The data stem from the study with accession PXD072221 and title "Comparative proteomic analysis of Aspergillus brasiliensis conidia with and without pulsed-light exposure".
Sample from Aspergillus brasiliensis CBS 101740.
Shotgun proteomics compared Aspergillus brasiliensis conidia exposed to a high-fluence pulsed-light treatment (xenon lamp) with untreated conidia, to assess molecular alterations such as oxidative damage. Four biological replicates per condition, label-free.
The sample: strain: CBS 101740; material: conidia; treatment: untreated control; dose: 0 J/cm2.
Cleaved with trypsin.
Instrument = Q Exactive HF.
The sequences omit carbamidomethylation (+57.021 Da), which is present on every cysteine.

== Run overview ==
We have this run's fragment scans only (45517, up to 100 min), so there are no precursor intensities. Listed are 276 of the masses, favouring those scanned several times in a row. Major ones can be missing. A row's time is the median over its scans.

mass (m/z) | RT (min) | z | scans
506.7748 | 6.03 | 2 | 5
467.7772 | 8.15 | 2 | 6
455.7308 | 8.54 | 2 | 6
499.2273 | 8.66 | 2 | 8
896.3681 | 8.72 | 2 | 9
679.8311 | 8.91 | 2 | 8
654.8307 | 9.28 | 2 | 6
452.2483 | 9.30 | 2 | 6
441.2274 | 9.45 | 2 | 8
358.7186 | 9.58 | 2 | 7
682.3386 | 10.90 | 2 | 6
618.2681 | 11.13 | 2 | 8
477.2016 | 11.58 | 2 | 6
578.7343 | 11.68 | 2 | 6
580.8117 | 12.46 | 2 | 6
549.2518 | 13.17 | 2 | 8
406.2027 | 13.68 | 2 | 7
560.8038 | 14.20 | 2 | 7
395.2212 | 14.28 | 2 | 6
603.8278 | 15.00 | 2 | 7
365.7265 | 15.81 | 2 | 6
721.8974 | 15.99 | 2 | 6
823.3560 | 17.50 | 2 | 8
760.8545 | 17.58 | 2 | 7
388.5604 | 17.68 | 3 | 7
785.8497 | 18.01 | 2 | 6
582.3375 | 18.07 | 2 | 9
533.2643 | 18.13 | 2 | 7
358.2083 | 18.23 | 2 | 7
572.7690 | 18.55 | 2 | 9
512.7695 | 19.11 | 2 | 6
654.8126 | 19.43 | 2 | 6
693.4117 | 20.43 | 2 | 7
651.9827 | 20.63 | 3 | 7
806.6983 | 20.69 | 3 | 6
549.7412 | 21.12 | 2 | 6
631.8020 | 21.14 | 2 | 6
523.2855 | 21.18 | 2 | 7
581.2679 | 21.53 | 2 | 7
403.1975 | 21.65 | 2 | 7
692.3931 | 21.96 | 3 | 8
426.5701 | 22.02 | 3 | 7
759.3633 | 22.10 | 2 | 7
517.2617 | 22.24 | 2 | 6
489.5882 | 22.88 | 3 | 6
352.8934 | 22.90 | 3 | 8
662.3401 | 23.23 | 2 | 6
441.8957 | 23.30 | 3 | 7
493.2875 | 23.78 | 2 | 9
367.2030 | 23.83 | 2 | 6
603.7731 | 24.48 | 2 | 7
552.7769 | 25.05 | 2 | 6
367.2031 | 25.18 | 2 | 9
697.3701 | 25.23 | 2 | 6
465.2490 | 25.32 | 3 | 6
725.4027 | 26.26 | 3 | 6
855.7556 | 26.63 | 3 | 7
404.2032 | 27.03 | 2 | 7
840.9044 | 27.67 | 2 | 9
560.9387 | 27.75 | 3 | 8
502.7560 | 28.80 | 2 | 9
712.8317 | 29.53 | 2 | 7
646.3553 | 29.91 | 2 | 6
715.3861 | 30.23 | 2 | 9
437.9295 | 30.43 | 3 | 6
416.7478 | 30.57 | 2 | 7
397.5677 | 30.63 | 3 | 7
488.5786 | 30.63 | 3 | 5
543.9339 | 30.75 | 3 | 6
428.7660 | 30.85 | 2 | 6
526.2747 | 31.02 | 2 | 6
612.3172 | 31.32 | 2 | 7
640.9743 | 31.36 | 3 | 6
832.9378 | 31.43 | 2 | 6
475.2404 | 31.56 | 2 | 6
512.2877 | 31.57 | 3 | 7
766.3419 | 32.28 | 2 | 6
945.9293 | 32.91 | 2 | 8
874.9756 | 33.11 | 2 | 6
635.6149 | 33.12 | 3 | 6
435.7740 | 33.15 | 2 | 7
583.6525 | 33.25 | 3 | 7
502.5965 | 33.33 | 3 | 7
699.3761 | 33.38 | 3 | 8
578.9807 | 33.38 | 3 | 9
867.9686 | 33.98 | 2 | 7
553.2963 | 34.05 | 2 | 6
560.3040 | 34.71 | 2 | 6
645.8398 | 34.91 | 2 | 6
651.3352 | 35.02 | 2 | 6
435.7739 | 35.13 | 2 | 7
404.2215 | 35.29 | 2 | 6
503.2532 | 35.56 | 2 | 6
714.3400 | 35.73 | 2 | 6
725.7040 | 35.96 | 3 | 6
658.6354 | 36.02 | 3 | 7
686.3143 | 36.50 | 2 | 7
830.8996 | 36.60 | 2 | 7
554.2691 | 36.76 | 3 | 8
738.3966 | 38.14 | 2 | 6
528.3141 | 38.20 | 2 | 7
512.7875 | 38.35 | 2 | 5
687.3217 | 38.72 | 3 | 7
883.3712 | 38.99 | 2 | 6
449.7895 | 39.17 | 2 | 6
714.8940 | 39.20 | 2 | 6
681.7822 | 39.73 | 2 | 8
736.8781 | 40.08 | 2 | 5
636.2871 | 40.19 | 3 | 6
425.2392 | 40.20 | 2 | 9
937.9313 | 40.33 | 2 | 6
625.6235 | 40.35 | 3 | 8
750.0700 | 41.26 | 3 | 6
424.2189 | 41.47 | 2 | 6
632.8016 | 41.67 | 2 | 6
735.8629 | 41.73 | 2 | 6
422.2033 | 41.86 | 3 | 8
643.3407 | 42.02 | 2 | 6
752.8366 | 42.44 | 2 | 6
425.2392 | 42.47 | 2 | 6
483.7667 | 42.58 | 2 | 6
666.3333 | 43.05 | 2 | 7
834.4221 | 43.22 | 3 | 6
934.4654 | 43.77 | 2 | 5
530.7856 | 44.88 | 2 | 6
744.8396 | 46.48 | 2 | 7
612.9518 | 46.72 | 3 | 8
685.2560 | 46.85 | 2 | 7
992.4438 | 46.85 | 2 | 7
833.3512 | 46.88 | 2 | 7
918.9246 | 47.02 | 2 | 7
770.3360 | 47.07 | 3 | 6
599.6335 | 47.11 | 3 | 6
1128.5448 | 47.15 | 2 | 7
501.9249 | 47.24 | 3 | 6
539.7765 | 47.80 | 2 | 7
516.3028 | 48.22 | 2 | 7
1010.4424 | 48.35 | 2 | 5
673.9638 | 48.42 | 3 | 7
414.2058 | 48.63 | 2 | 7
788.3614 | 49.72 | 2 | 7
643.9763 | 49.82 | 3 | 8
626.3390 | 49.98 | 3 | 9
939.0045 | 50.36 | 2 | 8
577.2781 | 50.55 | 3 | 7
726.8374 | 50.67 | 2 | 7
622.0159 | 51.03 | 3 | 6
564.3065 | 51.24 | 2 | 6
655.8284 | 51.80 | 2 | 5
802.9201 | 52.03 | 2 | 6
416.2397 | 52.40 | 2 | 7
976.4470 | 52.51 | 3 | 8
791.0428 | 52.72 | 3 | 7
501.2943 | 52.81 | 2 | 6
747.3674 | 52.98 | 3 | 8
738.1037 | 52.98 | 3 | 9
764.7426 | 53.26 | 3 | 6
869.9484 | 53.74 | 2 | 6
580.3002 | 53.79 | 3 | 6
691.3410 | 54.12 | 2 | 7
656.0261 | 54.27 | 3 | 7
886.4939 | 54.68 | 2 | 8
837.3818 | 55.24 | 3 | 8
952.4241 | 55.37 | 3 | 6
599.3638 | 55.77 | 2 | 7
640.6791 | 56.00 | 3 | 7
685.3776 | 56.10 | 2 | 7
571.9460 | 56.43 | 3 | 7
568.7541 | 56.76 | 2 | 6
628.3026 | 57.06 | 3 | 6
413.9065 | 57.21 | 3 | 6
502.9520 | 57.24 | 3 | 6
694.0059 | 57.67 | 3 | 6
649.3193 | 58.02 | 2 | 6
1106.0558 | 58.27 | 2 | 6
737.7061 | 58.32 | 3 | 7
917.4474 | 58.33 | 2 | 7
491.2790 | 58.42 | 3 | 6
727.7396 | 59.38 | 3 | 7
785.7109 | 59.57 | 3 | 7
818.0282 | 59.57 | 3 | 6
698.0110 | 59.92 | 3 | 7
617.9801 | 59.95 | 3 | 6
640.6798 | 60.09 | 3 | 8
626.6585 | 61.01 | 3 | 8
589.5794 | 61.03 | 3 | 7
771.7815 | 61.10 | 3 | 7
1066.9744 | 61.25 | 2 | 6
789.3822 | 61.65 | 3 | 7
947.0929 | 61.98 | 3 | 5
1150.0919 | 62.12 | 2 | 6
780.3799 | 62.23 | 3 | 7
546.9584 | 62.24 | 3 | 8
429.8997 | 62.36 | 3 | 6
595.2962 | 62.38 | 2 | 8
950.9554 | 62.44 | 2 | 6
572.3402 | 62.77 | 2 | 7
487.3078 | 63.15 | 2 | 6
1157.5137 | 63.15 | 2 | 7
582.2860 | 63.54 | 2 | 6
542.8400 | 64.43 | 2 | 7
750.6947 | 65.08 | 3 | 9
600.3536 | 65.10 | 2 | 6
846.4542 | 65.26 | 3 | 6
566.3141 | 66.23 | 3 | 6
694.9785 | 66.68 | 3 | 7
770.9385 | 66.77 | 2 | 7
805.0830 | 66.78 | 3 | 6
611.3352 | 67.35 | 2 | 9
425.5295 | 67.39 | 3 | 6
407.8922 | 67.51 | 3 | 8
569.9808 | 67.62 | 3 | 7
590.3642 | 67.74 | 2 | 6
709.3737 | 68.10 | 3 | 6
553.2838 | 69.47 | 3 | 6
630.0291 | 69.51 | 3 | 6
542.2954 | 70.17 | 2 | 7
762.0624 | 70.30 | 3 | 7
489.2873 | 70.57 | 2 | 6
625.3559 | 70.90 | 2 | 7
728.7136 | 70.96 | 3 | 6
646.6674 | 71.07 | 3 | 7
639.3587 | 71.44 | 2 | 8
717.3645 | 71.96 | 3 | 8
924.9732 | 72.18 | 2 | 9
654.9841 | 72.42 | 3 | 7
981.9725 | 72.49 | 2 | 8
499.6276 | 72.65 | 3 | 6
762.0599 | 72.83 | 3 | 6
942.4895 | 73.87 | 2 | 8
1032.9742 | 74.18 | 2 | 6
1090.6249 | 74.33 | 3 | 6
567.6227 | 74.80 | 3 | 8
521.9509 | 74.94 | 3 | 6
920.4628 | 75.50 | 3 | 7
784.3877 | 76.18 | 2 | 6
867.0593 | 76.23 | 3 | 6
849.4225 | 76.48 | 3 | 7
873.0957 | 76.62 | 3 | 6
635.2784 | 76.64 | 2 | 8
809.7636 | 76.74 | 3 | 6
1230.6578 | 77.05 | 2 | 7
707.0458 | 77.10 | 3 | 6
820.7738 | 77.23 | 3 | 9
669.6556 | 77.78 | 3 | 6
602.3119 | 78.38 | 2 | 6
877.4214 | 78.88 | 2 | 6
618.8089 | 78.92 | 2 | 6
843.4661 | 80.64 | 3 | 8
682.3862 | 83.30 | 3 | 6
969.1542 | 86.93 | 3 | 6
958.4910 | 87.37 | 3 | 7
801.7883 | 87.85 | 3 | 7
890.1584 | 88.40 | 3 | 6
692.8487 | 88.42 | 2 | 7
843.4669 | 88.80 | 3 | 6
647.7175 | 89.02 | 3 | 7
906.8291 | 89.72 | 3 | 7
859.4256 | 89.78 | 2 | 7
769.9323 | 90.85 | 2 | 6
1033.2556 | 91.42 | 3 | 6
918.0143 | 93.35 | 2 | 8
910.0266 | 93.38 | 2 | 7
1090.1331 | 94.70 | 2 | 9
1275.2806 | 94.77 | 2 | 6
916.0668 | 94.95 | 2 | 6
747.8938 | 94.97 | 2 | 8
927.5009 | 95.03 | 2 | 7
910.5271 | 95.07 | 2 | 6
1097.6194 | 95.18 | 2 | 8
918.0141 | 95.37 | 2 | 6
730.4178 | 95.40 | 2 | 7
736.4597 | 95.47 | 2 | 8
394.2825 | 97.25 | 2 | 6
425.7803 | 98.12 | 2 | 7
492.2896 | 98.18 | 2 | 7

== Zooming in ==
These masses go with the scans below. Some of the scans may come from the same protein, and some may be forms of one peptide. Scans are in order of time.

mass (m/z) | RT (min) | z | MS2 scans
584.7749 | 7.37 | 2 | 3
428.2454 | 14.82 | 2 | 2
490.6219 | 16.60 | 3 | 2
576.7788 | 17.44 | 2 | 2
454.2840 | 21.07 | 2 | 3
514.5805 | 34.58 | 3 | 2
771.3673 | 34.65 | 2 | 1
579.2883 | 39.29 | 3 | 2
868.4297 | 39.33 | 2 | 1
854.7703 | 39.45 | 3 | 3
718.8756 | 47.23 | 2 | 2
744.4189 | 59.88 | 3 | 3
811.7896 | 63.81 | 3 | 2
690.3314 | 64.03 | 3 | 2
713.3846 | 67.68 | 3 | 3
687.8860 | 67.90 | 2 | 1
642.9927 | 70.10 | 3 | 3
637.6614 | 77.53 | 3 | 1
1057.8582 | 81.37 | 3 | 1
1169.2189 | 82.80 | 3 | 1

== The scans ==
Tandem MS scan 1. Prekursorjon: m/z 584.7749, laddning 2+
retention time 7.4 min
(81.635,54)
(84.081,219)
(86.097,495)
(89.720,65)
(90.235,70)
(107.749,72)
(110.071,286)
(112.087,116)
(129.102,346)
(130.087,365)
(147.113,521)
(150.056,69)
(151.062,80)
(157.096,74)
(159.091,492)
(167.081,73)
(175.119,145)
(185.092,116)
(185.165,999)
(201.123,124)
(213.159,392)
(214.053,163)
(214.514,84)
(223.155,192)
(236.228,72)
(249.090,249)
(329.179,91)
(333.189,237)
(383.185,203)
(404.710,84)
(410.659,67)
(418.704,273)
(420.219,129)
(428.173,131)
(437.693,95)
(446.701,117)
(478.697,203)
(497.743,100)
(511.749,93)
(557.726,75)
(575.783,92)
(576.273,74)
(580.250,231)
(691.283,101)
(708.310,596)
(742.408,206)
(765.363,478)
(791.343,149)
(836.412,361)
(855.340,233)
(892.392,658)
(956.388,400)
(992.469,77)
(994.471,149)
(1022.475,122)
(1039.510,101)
Sequence: LVTM(+15.99)QCSGTR 0.99
Source protein: Oxidoreductase molybdopterin-binding domain-containing protein (ASPBRDRAFT_173972, A0A1L9UNY7)
Peak annotations: y1 = 175.119, y3 = 333.189, y4 = 420.219, y5 = 580.250, y6 = 708.310, y7 = 855.340, y7(2+) = 428.173, y8 = 956.388, y8(2+) = 478.697, b2 = 213.159, y6-17 = 691.283, y7-64 = 791.343, y8-64 = 892.392, y8-64(2+) = 446.701, a2 = 185.165, imm L/I = 86.097, imm R-17 = 112.087

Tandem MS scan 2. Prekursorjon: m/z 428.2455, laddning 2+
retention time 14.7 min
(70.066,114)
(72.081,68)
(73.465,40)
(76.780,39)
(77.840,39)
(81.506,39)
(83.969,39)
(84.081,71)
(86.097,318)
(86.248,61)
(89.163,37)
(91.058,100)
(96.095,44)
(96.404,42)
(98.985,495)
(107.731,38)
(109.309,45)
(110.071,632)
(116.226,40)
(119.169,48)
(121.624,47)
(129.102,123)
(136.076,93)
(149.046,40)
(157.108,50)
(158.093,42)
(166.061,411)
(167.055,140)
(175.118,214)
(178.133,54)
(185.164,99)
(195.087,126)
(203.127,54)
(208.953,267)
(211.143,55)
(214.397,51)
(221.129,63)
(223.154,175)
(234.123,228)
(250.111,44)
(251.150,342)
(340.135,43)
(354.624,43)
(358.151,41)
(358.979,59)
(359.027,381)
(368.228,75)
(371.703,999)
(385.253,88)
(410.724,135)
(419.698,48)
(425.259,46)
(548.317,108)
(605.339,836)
Sequence: IHGYPLR 0.85; anything else 0.15
Source protein: Oxidoreductase molybdopterin-binding domain-containing protein (ASPBRDRAFT_173972, A0A1L9UNY7)
Peak annotations: y1 = 175.118, y3 = 385.253, y4 = 548.317, y5 = 605.339, y6(2+) = 371.703, b2 = 251.150, y1-18 = 157.108, y1-17 = 158.093, y3-17 = 368.228, a2 = 223.154, internal-HG = 195.087, internal-PL = 211.143, internal-HGY = 358.151, imm P = 70.066, imm L/I = 86.097, imm H = 110.071, imm Y = 136.076

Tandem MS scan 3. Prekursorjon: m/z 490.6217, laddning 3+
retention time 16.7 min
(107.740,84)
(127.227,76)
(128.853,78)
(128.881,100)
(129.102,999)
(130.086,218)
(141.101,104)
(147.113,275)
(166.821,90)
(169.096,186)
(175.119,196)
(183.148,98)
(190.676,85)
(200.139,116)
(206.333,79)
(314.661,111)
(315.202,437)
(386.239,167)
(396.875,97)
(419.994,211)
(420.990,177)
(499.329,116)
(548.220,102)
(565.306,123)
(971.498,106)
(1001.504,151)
Sequence: KVIKDCGGLIAPAK 0.90
Source protein: Oxidoreductase molybdopterin-binding domain-containing protein (ASPBRDRAFT_173972, A0A1L9UNY7)
Peak annotations: y1 = 147.113, y3 = 315.202, y4 = 386.239, y10 = 1001.504, y11(2+) = 565.306, y1-18 = 129.102, y1-17 = 130.086, y2-18 = 200.139

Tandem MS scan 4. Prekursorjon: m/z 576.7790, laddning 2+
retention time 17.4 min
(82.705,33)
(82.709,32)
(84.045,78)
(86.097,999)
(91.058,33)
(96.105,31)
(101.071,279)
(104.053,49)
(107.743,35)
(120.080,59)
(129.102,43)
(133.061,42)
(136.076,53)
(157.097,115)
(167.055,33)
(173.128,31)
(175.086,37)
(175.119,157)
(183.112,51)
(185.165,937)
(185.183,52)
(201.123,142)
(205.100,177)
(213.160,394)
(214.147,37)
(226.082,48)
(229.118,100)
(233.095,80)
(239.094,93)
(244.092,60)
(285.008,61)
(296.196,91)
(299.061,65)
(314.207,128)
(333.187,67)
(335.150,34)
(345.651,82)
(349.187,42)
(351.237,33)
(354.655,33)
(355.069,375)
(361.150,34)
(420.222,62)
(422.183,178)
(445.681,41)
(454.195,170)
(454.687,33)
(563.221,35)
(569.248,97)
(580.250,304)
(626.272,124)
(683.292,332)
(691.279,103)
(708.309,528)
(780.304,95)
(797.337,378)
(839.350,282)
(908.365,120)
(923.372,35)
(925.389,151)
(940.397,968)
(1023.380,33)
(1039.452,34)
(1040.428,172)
Against scan 1, the neutral mass is about 15.99 Da lighter. Recurring here: scan 1's b2, y1, y3, y4, y5 and y6. Moved by the same mass: that scan's y7 to 839.350, y8 to 940.397.
Sequence: LVTMQCSGTR 0.99
Source protein: Oxidoreductase molybdopterin-binding domain-containing protein (ASPBRDRAFT_173972, A0A1L9UNY7)
Peak annotations: y1 = 175.119, y3 = 333.187, y4 = 420.222, y5 = 580.250, y6 = 708.309, y6(2+) = 354.655, y7 = 839.350, y8 = 940.397, b2 = 213.160, b3 = 314.207, y5-17 = 563.221, y6-17 = 691.279, y6-18(2+) = 345.651, y8-17 = 923.372, b3-18 = 296.196, a2 = 185.165, internal-VT-28 = 173.128, internal-VT-18 = 183.112, internal-VT = 201.123, internal-TM-28 = 205.100, internal-TM = 233.095, imm Q-17 = 84.045, imm L/I = 86.097, imm Q = 101.071, imm M = 104.053

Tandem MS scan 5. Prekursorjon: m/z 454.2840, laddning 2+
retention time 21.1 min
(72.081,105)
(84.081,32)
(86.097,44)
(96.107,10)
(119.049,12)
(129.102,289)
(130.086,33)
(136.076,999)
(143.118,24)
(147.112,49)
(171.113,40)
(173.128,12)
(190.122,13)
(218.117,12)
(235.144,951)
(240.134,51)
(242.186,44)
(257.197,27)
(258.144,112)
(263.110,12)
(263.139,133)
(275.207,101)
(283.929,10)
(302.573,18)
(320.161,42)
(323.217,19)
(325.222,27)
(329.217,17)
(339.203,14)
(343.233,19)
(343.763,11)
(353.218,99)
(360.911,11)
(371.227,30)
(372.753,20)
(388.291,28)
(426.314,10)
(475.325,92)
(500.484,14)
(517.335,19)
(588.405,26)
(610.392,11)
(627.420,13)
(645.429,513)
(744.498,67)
Sequence: YVGISLKK 0.99
Source protein: Oxidoreductase molybdopterin-binding domain-containing protein (ASPBRDRAFT_173972, A0A1L9UNY7)
Peak annotations: y1 = 147.112, y2 = 275.207, y3 = 388.291, y4 = 475.325, y5 = 588.405, y6 = 645.429, y6(2+) = 323.217, y7 = 744.498, y7(2+) = 372.753, b2 = 263.139, b3 = 320.161, y1-18 = 129.102, y1-17 = 130.086, y2-18 = 257.197, y6-18 = 627.420, a2 = 235.144, internal-GI-28 = 143.118, internal-GI = 171.113, internal-GIS-18 = 240.134, internal-LK = 242.186, internal-GIS = 258.144, internal-SLK = 329.217, internal-GISL = 371.227, imm V = 72.081, imm K-17 = 84.081, imm L/I = 86.097, imm Y = 136.076

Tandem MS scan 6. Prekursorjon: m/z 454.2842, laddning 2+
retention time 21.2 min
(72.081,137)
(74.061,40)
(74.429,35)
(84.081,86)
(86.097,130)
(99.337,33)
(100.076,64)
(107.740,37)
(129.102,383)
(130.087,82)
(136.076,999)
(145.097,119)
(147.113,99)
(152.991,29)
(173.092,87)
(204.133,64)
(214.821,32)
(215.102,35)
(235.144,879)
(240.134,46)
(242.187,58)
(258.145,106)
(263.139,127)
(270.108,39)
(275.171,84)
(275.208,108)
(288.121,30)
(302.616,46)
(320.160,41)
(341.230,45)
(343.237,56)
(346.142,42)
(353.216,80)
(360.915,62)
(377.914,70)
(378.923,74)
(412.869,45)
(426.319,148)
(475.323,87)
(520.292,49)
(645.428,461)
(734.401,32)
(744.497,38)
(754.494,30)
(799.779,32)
Same precursor as scan 5 and at about the same time. The peaks in common include that scan's b2, b3, y1, y2, y4, y6 and y7.
Sequence: YVGISLKK 0.99
Source protein: Oxidoreductase molybdopterin-binding domain-containing protein (ASPBRDRAFT_173972, A0A1L9UNY7)
Peak annotations: y1 = 147.113, y2 = 275.208, y4 = 475.323, y6 = 645.428, y7 = 744.497, b2 = 263.139, b3 = 320.160, y1-18 = 129.102, y1-17 = 130.087, a2 = 235.144, internal-GIS-18 = 240.134, internal-LK = 242.187, internal-GIS = 258.145, imm V = 72.081, imm K-17 = 84.081, imm L/I = 86.097, imm Y = 136.076

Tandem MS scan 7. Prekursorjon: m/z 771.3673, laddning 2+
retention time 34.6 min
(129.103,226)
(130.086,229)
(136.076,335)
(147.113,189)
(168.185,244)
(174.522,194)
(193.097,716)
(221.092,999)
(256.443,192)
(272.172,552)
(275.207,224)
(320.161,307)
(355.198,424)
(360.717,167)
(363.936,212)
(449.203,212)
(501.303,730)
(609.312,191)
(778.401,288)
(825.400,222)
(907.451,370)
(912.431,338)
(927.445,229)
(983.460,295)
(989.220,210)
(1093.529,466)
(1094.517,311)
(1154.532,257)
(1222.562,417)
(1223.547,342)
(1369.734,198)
Sequence: GYVEWENYPEKK 0.99
Source protein: Oxidoreductase molybdopterin-binding domain-containing protein (ASPBRDRAFT_173972, A0A1L9UNY7)
Peak annotations: y1 = 147.113, y2 = 275.207, y4 = 501.303, y6 = 778.401, y7 = 907.451, y8 = 1093.529, y9 = 1222.562, b2 = 221.092, b3 = 320.161, b4 = 449.203, y1-18 = 129.103, y1-17 = 130.086, a2 = 193.097, internal-PEK = 355.198, imm Y = 136.076
Another precursor seems to contribute: GSDEGNASTDFDISK (2+, m/z 771.83): y7 = 825.400, y8 = 912.431, y9 = 983.460, y11 = 1154.532

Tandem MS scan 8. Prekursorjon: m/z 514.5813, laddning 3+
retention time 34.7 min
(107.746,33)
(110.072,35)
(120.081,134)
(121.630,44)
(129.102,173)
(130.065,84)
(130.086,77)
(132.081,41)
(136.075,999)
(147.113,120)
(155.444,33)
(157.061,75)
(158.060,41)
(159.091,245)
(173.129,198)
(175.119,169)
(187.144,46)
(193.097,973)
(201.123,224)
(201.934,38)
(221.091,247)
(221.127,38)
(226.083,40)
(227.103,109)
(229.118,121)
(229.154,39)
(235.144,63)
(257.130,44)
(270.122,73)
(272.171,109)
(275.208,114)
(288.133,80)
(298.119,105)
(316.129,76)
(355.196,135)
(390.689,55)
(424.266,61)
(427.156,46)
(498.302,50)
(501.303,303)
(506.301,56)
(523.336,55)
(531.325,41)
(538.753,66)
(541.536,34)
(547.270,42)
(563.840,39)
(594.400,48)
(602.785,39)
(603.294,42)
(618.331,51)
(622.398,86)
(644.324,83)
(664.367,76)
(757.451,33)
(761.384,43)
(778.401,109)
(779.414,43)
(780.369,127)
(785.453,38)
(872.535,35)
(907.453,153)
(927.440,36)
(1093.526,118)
The same neutral mass as scan 7, in a different charge state and at about the same time. Recurring here: scan 7's b2, y1, y2, y4, y7 and y8.
Sequence: GYVEWENYPEKK 0.99
Source protein: Oxidoreductase molybdopterin-binding domain-containing protein (ASPBRDRAFT_173972, A0A1L9UNY7)
Peak annotations: y1 = 147.113, y2 = 275.208, y4 = 501.303, y5 = 664.367, y7 = 907.453, y8 = 1093.526, y8(2+) = 547.270, b2 = 221.091, y1-18 = 129.102, y1-17 = 130.086, y6-17 = 761.384, y8-17(2+) = 538.753, y9-18(2+) = 602.785, a2 = 193.097, internal-VE-28 = 201.123, internal-PE = 227.103, internal-VE = 229.118, internal-EW-28 = 288.133, internal-EW-18 = 298.119, internal-EW = 316.129, internal-PEK = 355.196, imm Y = 136.075, imm W = 159.091

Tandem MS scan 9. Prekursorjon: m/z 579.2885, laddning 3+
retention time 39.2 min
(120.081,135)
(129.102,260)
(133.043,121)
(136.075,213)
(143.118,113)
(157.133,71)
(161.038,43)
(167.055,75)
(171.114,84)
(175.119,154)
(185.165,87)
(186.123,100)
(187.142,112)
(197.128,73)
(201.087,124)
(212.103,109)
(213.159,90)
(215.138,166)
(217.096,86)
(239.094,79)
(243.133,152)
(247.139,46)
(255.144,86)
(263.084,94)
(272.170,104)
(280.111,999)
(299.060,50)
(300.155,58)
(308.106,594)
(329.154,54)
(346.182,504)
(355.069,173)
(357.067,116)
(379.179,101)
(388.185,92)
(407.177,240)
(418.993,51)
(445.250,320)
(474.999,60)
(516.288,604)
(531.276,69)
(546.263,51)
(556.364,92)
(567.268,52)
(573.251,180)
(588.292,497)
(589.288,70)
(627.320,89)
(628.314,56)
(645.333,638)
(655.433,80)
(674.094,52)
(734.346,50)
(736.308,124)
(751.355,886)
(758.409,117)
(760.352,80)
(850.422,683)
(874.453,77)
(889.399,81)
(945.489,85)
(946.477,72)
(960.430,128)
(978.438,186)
Sequence: ELYKDEEAIEAVGNR 0.99
Source protein: Oxidoreductase molybdopterin-binding domain-containing protein (ASPBRDRAFT_173972, A0A1L9UNY7)
Peak annotations: y1 = 175.119, y3 = 346.182, y4 = 445.250, y5 = 516.288, y6 = 645.333, y7 = 758.409, b2 = 243.133, b8 = 978.438, b9(2+) = 546.263, y3-17 = 329.154, y6-18 = 627.320, b3-18 = 388.185, b6-18 = 760.352, b7-18 = 889.399, b8-18 = 960.430, a2 = 215.138, internal-EAV = 300.155, imm Y = 136.075

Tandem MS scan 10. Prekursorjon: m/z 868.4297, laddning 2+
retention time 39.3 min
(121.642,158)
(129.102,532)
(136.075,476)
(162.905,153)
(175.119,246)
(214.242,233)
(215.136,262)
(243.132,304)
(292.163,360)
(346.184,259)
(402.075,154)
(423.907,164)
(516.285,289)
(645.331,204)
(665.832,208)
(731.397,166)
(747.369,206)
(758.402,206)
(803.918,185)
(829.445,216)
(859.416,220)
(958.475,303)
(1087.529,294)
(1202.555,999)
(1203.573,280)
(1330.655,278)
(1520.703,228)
The same neutral mass as scan 9, at another charge and at about the same time. Shared peaks include scan 9's b2, y1, y3, y5, y6 and y7.
Sequence: ELYKDEEAIEAVGNR 0.99
Source protein: Oxidoreductase molybdopterin-binding domain-containing protein (ASPBRDRAFT_173972, A0A1L9UNY7)
Peak annotations: y1 = 175.119, y3 = 346.184, y5 = 516.285, y6 = 645.331, y7 = 758.402, y8 = 829.445, y10 = 1087.529, y11 = 1202.555, y12 = 1330.655, y12(2+) = 665.832, y13(2+) = 747.369, y14(2+) = 803.918, b2 = 243.132, a2 = 215.136, parent-18(2+) = 859.416, internal-YK = 292.163, imm Y = 136.075

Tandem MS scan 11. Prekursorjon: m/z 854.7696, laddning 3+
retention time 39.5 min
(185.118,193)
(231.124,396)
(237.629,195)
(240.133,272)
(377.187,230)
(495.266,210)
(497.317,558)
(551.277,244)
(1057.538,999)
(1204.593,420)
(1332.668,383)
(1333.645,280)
Sequence: EKHPDM(+15.99)LHLLQFPYNGEPPKR 0.60; anything else 0.40
Source protein: Oxidoreductase molybdopterin-binding domain-containing protein (ASPBRDRAFT_173972, A0A1L9UNY7), if the peptide is right
Peak annotations: y4 = 497.317, y9 = 1057.538, y10 = 1204.593, y11 = 1332.668, b2-18 = 240.133, b3-18 = 377.187, b4-18(2+) = 237.629

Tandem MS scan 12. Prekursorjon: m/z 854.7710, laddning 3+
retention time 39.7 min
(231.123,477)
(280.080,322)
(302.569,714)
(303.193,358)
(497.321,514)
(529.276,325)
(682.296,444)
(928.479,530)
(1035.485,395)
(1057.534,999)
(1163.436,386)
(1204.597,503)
Sequence: EKHPDM(+15.99)LHLLQFPYNGEPPKR 0.60; anything else 0.40
Source protein: Oxidoreductase molybdopterin-binding domain-containing protein (ASPBRDRAFT_173972, A0A1L9UNY7), if the peptide is right
Peak annotations: y4 = 497.321, y9 = 1057.534, y9(2+) = 529.276, y10 = 1204.597

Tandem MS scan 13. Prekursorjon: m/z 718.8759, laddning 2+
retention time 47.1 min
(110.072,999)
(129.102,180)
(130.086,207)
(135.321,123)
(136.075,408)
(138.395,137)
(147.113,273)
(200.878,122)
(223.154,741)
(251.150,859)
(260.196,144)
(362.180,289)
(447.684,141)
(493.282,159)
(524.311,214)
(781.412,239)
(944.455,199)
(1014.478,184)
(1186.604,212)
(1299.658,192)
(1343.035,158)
Sequence: HLELYGAETYIK 0.99
Source protein: Oxidoreductase molybdopterin-binding domain-containing protein (ASPBRDRAFT_173972, A0A1L9UNY7)
Peak annotations: y1 = 147.113, y2 = 260.196, y4 = 524.311, y7 = 781.412, y8 = 944.455, y10 = 1186.604, y11 = 1299.658, b2 = 251.150, b4 = 493.282, b9 = 1014.478, y1-18 = 129.102, y1-17 = 130.086, b3-18 = 362.180, a2 = 223.154, imm H = 110.072, imm Y = 136.075

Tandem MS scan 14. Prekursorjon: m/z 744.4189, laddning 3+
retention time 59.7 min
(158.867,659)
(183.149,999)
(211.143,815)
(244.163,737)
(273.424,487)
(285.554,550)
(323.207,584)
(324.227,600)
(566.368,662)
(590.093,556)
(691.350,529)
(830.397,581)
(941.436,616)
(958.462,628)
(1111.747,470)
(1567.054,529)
Sequence: LPILDQSGLDTVHIYPPKPK 0.60; anything else 0.40
Source protein: Oxidoreductase molybdopterin-binding domain-containing protein (ASPBRDRAFT_173972, A0A1L9UNY7), if the peptide is right
Peak annotations: y2 = 244.163, y5 = 566.368, b2 = 211.143, b3 = 324.227, a2 = 183.149, internal-PPK = 323.207

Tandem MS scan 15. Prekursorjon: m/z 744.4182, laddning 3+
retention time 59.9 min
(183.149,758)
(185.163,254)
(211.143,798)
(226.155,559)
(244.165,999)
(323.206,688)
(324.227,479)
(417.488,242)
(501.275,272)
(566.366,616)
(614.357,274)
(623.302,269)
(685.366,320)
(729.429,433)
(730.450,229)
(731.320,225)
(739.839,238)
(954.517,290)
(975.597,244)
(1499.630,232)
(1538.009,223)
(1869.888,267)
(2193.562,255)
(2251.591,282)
Sequence: LPILDQSGLDTVHIYPPKPK 0.90
Source protein: Oxidoreductase molybdopterin-binding domain-containing protein (ASPBRDRAFT_173972, A0A1L9UNY7)
Peak annotations: y2 = 244.165, y5 = 566.366, y6 = 729.429, y17(2+) = 954.517, b2 = 211.143, b3 = 324.227, y2-18 = 226.155, a2 = 183.149, internal-PPK = 323.206

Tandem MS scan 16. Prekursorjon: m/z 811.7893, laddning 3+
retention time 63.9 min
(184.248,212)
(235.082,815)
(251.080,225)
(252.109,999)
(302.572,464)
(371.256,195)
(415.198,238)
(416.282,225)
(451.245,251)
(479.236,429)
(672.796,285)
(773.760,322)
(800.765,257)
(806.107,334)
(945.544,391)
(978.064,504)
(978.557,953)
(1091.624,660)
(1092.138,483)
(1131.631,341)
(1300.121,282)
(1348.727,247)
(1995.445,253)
Sequence: NHGGIPLIEKDKWSLTLDGLVK 0.60; anything else 0.40
Source protein: Oxidoreductase molybdopterin-binding domain-containing protein (ASPBRDRAFT_173972, A0A1L9UNY7), if the peptide is right
Peak annotations: y4 = 416.282, y9 = 945.544, y10 = 1131.631, y17(2+) = 978.064, y20(2+) = 1091.624, b2 = 252.109, b5 = 479.236, b2-17 = 235.082, parent-17(3+) = 806.107

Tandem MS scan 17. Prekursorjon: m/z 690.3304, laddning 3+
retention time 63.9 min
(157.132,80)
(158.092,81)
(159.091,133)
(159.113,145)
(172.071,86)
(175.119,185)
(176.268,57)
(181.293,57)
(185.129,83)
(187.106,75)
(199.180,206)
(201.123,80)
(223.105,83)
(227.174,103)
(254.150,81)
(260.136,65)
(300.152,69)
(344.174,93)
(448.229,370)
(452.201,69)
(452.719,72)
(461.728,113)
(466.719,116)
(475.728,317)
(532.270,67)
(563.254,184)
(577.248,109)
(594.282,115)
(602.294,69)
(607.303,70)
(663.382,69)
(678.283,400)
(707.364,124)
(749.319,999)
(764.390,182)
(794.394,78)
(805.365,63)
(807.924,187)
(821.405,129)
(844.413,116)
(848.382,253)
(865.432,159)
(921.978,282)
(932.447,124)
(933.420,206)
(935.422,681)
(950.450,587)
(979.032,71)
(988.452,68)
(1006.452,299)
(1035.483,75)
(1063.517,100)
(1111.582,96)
Sequence: QWHAALGGELASVADDSWR 0.99
Source protein: Oxidoreductase molybdopterin-binding domain-containing protein (ASPBRDRAFT_173972, A0A1L9UNY7)
Peak annotations: y1 = 175.119, y3 = 448.229, y4 = 563.254, y5 = 678.283, y6 = 749.319, y7 = 848.382, y8 = 935.422, y9 = 1006.452, b3 = 452.201, b5 = 594.282, b6 = 707.364, b7 = 764.390, b8 = 821.405, b9 = 950.450, b9(2+) = 475.728, b10 = 1063.517, b10(2+) = 532.270, y1-17 = 158.092, y2-17 = 344.174, y9-18 = 988.452, b5-17 = 577.248, b9-18 = 932.447, b9-17 = 933.420, b9-18(2+) = 466.719, b12-18(2+) = 602.294, internal-AL-28 = 157.132, internal-SV-28 = 159.113, internal-AL = 185.129, internal-SV = 187.106, imm W = 159.091

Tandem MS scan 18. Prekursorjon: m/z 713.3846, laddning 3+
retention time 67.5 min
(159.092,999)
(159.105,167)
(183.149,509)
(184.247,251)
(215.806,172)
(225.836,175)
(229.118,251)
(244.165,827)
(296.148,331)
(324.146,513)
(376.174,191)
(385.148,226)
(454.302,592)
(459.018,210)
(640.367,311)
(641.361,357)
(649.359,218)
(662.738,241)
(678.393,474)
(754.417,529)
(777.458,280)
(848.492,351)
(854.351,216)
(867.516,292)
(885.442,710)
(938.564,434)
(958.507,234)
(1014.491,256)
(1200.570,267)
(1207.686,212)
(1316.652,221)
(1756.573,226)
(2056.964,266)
Sequence: VKANEVILAWEMNGEPLPK 0.99
Source protein: Oxidoreductase molybdopterin-binding domain-containing protein (ASPBRDRAFT_173972, A0A1L9UNY7)
Peak annotations: y2 = 244.165, y4 = 454.302, y6 = 640.367, y8 = 885.442, y9 = 1014.491, y10 = 1200.570, b6 = 641.361, b9 = 938.564, internal-EV = 229.118, imm W = 159.092

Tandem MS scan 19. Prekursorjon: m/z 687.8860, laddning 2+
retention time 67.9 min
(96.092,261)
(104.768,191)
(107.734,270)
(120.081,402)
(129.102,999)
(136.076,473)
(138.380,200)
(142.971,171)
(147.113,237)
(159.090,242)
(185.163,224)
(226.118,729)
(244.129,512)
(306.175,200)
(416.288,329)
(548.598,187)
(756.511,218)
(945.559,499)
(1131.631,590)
Sequence: DKWSLTLDGLVK 0.90
Source protein: Oxidoreductase molybdopterin-binding domain-containing protein (ASPBRDRAFT_173972, A0A1L9UNY7)
Peak annotations: y1 = 147.113, y4 = 416.288, y9 = 945.559, y10 = 1131.631, b2 = 244.129, y1-18 = 129.102, b2-18 = 226.118, imm W = 159.090

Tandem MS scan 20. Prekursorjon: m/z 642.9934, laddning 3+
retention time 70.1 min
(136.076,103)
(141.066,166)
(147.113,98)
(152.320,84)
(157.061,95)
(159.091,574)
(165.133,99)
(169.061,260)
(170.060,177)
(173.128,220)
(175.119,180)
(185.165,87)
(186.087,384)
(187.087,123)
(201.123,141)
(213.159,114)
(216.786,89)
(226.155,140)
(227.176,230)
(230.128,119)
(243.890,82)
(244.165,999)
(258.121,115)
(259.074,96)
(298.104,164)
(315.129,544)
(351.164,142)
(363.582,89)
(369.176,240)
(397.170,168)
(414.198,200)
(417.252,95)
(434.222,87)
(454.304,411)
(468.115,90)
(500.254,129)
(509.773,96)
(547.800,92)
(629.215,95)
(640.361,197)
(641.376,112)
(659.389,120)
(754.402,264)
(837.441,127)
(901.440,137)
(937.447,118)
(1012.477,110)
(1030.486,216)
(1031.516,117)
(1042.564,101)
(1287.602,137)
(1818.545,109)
Sequence: ANEVILAWEM(+15.99)NGEPLPK 0.99
Source protein: Oxidoreductase molybdopterin-binding domain-containing protein (ASPBRDRAFT_173972, A0A1L9UNY7)
Peak annotations: y1 = 147.113, y2 = 244.165, y4 = 454.304, y7 = 754.402, y8 = 901.440, y9 = 1030.486, b2 = 186.087, b3 = 315.129, b4 = 414.198, b6 = 640.361, b11 = 1287.602, y2-18 = 226.155, y8-64 = 837.441, y9-18 = 1012.477, b2-17 = 169.061, b3-17 = 298.104, b4-17 = 397.170, internal-VI-28 = 185.165, internal-VI = 213.159, internal-IL = 227.176, imm W = 159.091

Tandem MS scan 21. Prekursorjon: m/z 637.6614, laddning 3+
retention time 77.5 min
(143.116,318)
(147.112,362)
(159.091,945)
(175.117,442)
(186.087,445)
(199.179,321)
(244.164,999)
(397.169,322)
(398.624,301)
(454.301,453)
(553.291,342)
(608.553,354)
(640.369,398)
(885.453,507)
Against scan 20, the neutral mass is about 16.00 Da lighter. Recurring here: that scan's b2, b6, y1, y2 and y4. Moved by the same mass: scan 20's y8 to 885.453.
Sequence: ANEVILAWEMNGEPLPK 0.90
Source protein: Oxidoreductase molybdopterin-binding domain-containing protein (ASPBRDRAFT_173972, A0A1L9UNY7)
Peak annotations: y1 = 147.112, y2 = 244.164, y4 = 454.301, y8 = 885.453, b2 = 186.087, b6 = 640.369, b4-17 = 397.169, imm W = 159.091

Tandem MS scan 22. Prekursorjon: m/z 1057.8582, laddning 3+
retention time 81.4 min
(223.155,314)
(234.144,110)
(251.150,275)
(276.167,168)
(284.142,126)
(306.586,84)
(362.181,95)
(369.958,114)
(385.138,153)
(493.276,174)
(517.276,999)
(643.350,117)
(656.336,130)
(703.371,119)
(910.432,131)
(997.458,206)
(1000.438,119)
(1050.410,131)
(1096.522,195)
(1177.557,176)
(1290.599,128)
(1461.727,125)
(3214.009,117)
Sequence: HLELYGAETYIKDLEAM(+15.99)NYVVSVPWSK 0.90
Source protein: Oxidoreductase molybdopterin-binding domain-containing protein (ASPBRDRAFT_173972, A0A1L9UNY7)
Peak annotations: y2 = 234.144, y4 = 517.276, y6 = 703.371, b2 = 251.150, b4 = 493.276, b5 = 656.336, b10 = 1177.557, y13-64 = 1461.727, b3-18 = 362.181, a2 = 223.155

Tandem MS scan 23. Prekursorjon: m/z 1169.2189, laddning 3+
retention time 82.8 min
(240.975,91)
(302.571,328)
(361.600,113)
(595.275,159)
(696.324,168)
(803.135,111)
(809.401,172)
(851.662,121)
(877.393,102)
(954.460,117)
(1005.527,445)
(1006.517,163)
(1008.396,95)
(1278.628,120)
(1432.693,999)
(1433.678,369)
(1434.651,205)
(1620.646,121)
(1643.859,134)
Sequence: ILTSQTFSPCPDYM(+15.99)FGPIPDTNPVLTGEDFK isolated at M+2 0.50; ILTSQTFSPCPDYM(+15.99)FGPIPDTN(+0.98)PVLTGEDFK isolated at M+1 0.05; anything else 0.45
Source protein: Oxidoreductase molybdopterin-binding domain-containing protein (ASPBRDRAFT_173972, A0A1L9UNY7), if the peptide is right
Peak annotations (first sequence): y5 = 595.275, y6 = 696.324, y7 = 809.401, y9 = 1005.527, y13 = 1432.693

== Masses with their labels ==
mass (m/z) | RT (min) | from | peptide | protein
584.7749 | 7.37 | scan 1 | LVTM(+15.99)QCSGTR | Oxidoreductase molybdopterin-binding domain-containing protein (A0A1L9UNY7)
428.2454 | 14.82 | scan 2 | IHGYPLR | Oxidoreductase molybdopterin-binding domain-containing protein (A0A1L9UNY7)
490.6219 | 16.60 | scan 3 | KVIKDCGGLIAPAK | Oxidoreductase molybdopterin-binding domain-containing protein (A0A1L9UNY7)
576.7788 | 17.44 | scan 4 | LVTMQCSGTR | Oxidoreductase molybdopterin-binding domain-containing protein (A0A1L9UNY7)
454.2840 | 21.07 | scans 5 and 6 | YVGISLKK | Oxidoreductase molybdopterin-binding domain-containing protein (A0A1L9UNY7)
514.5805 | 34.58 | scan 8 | GYVEWENYPEKK | Oxidoreductase molybdopterin-binding domain-containing protein (A0A1L9UNY7)
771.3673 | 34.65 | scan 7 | GYVEWENYPEKK | Oxidoreductase molybdopterin-binding domain-containing protein (A0A1L9UNY7)
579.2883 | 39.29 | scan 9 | ELYKDEEAIEAVGNR | Oxidoreductase molybdopterin-binding domain-containing protein (A0A1L9UNY7)
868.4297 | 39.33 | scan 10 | ELYKDEEAIEAVGNR | Oxidoreductase molybdopterin-binding domain-containing protein (A0A1L9UNY7)
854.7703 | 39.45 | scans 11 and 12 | EKHPDM(+15.99)LHLLQFPYNGEPPKR (uncertain) | Oxidoreductase molybdopterin-binding domain-containing protein (A0A1L9UNY7), if the peptide is right
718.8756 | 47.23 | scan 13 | HLELYGAETYIK | Oxidoreductase molybdopterin-binding domain-containing protein (A0A1L9UNY7)
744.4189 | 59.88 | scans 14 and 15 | LPILDQSGLDTVHIYPPKPK | Oxidoreductase molybdopterin-binding domain-containing protein (A0A1L9UNY7)
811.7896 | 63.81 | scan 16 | NHGGIPLIEKDKWSLTLDGLVK (uncertain) | Oxidoreductase molybdopterin-binding domain-containing protein (A0A1L9UNY7), if the peptide is right
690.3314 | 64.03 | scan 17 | QWHAALGGELASVADDSWR | Oxidoreductase molybdopterin-binding domain-containing protein (A0A1L9UNY7)
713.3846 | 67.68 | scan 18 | VKANEVILAWEMNGEPLPK | Oxidoreductase molybdopterin-binding domain-containing protein (A0A1L9UNY7)
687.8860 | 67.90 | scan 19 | DKWSLTLDGLVK | Oxidoreductase molybdopterin-binding domain-containing protein (A0A1L9UNY7)
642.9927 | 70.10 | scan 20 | ANEVILAWEM(+15.99)NGEPLPK | Oxidoreductase molybdopterin-binding domain-containing protein (A0A1L9UNY7)
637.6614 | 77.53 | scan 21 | ANEVILAWEMNGEPLPK | Oxidoreductase molybdopterin-binding domain-containing protein (A0A1L9UNY7)
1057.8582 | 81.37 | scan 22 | HLELYGAETYIKDLEAM(+15.99)NYVVSVPWSK | Oxidoreductase molybdopterin-binding domain-containing protein (A0A1L9UNY7)
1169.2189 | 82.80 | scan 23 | ILTSQTFSPCPDYM(+15.99)FGPIPDTNPVLTGEDFK isolated at M+2 (uncertain) | Oxidoreductase molybdopterin-binding domain-containing protein (A0A1L9UNY7), if the peptide is right

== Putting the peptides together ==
- Scans 1, 2, 3, 4, 5, 6, 7, 8, 9, 10, 13, 15, 17, 18, 19, 20, 21 and 22: 13 peptides of Oxidoreductase molybdopterin-binding domain-containing protein (ASPBRDRAFT_173972, A0A1L9UNY7). These scans cover residues 35-69, 82-93, 130-148, 200-211, 233-242 and 272-345 of its 573 residues. Scans 11, 12, 14, 16 and 23 may belong here too.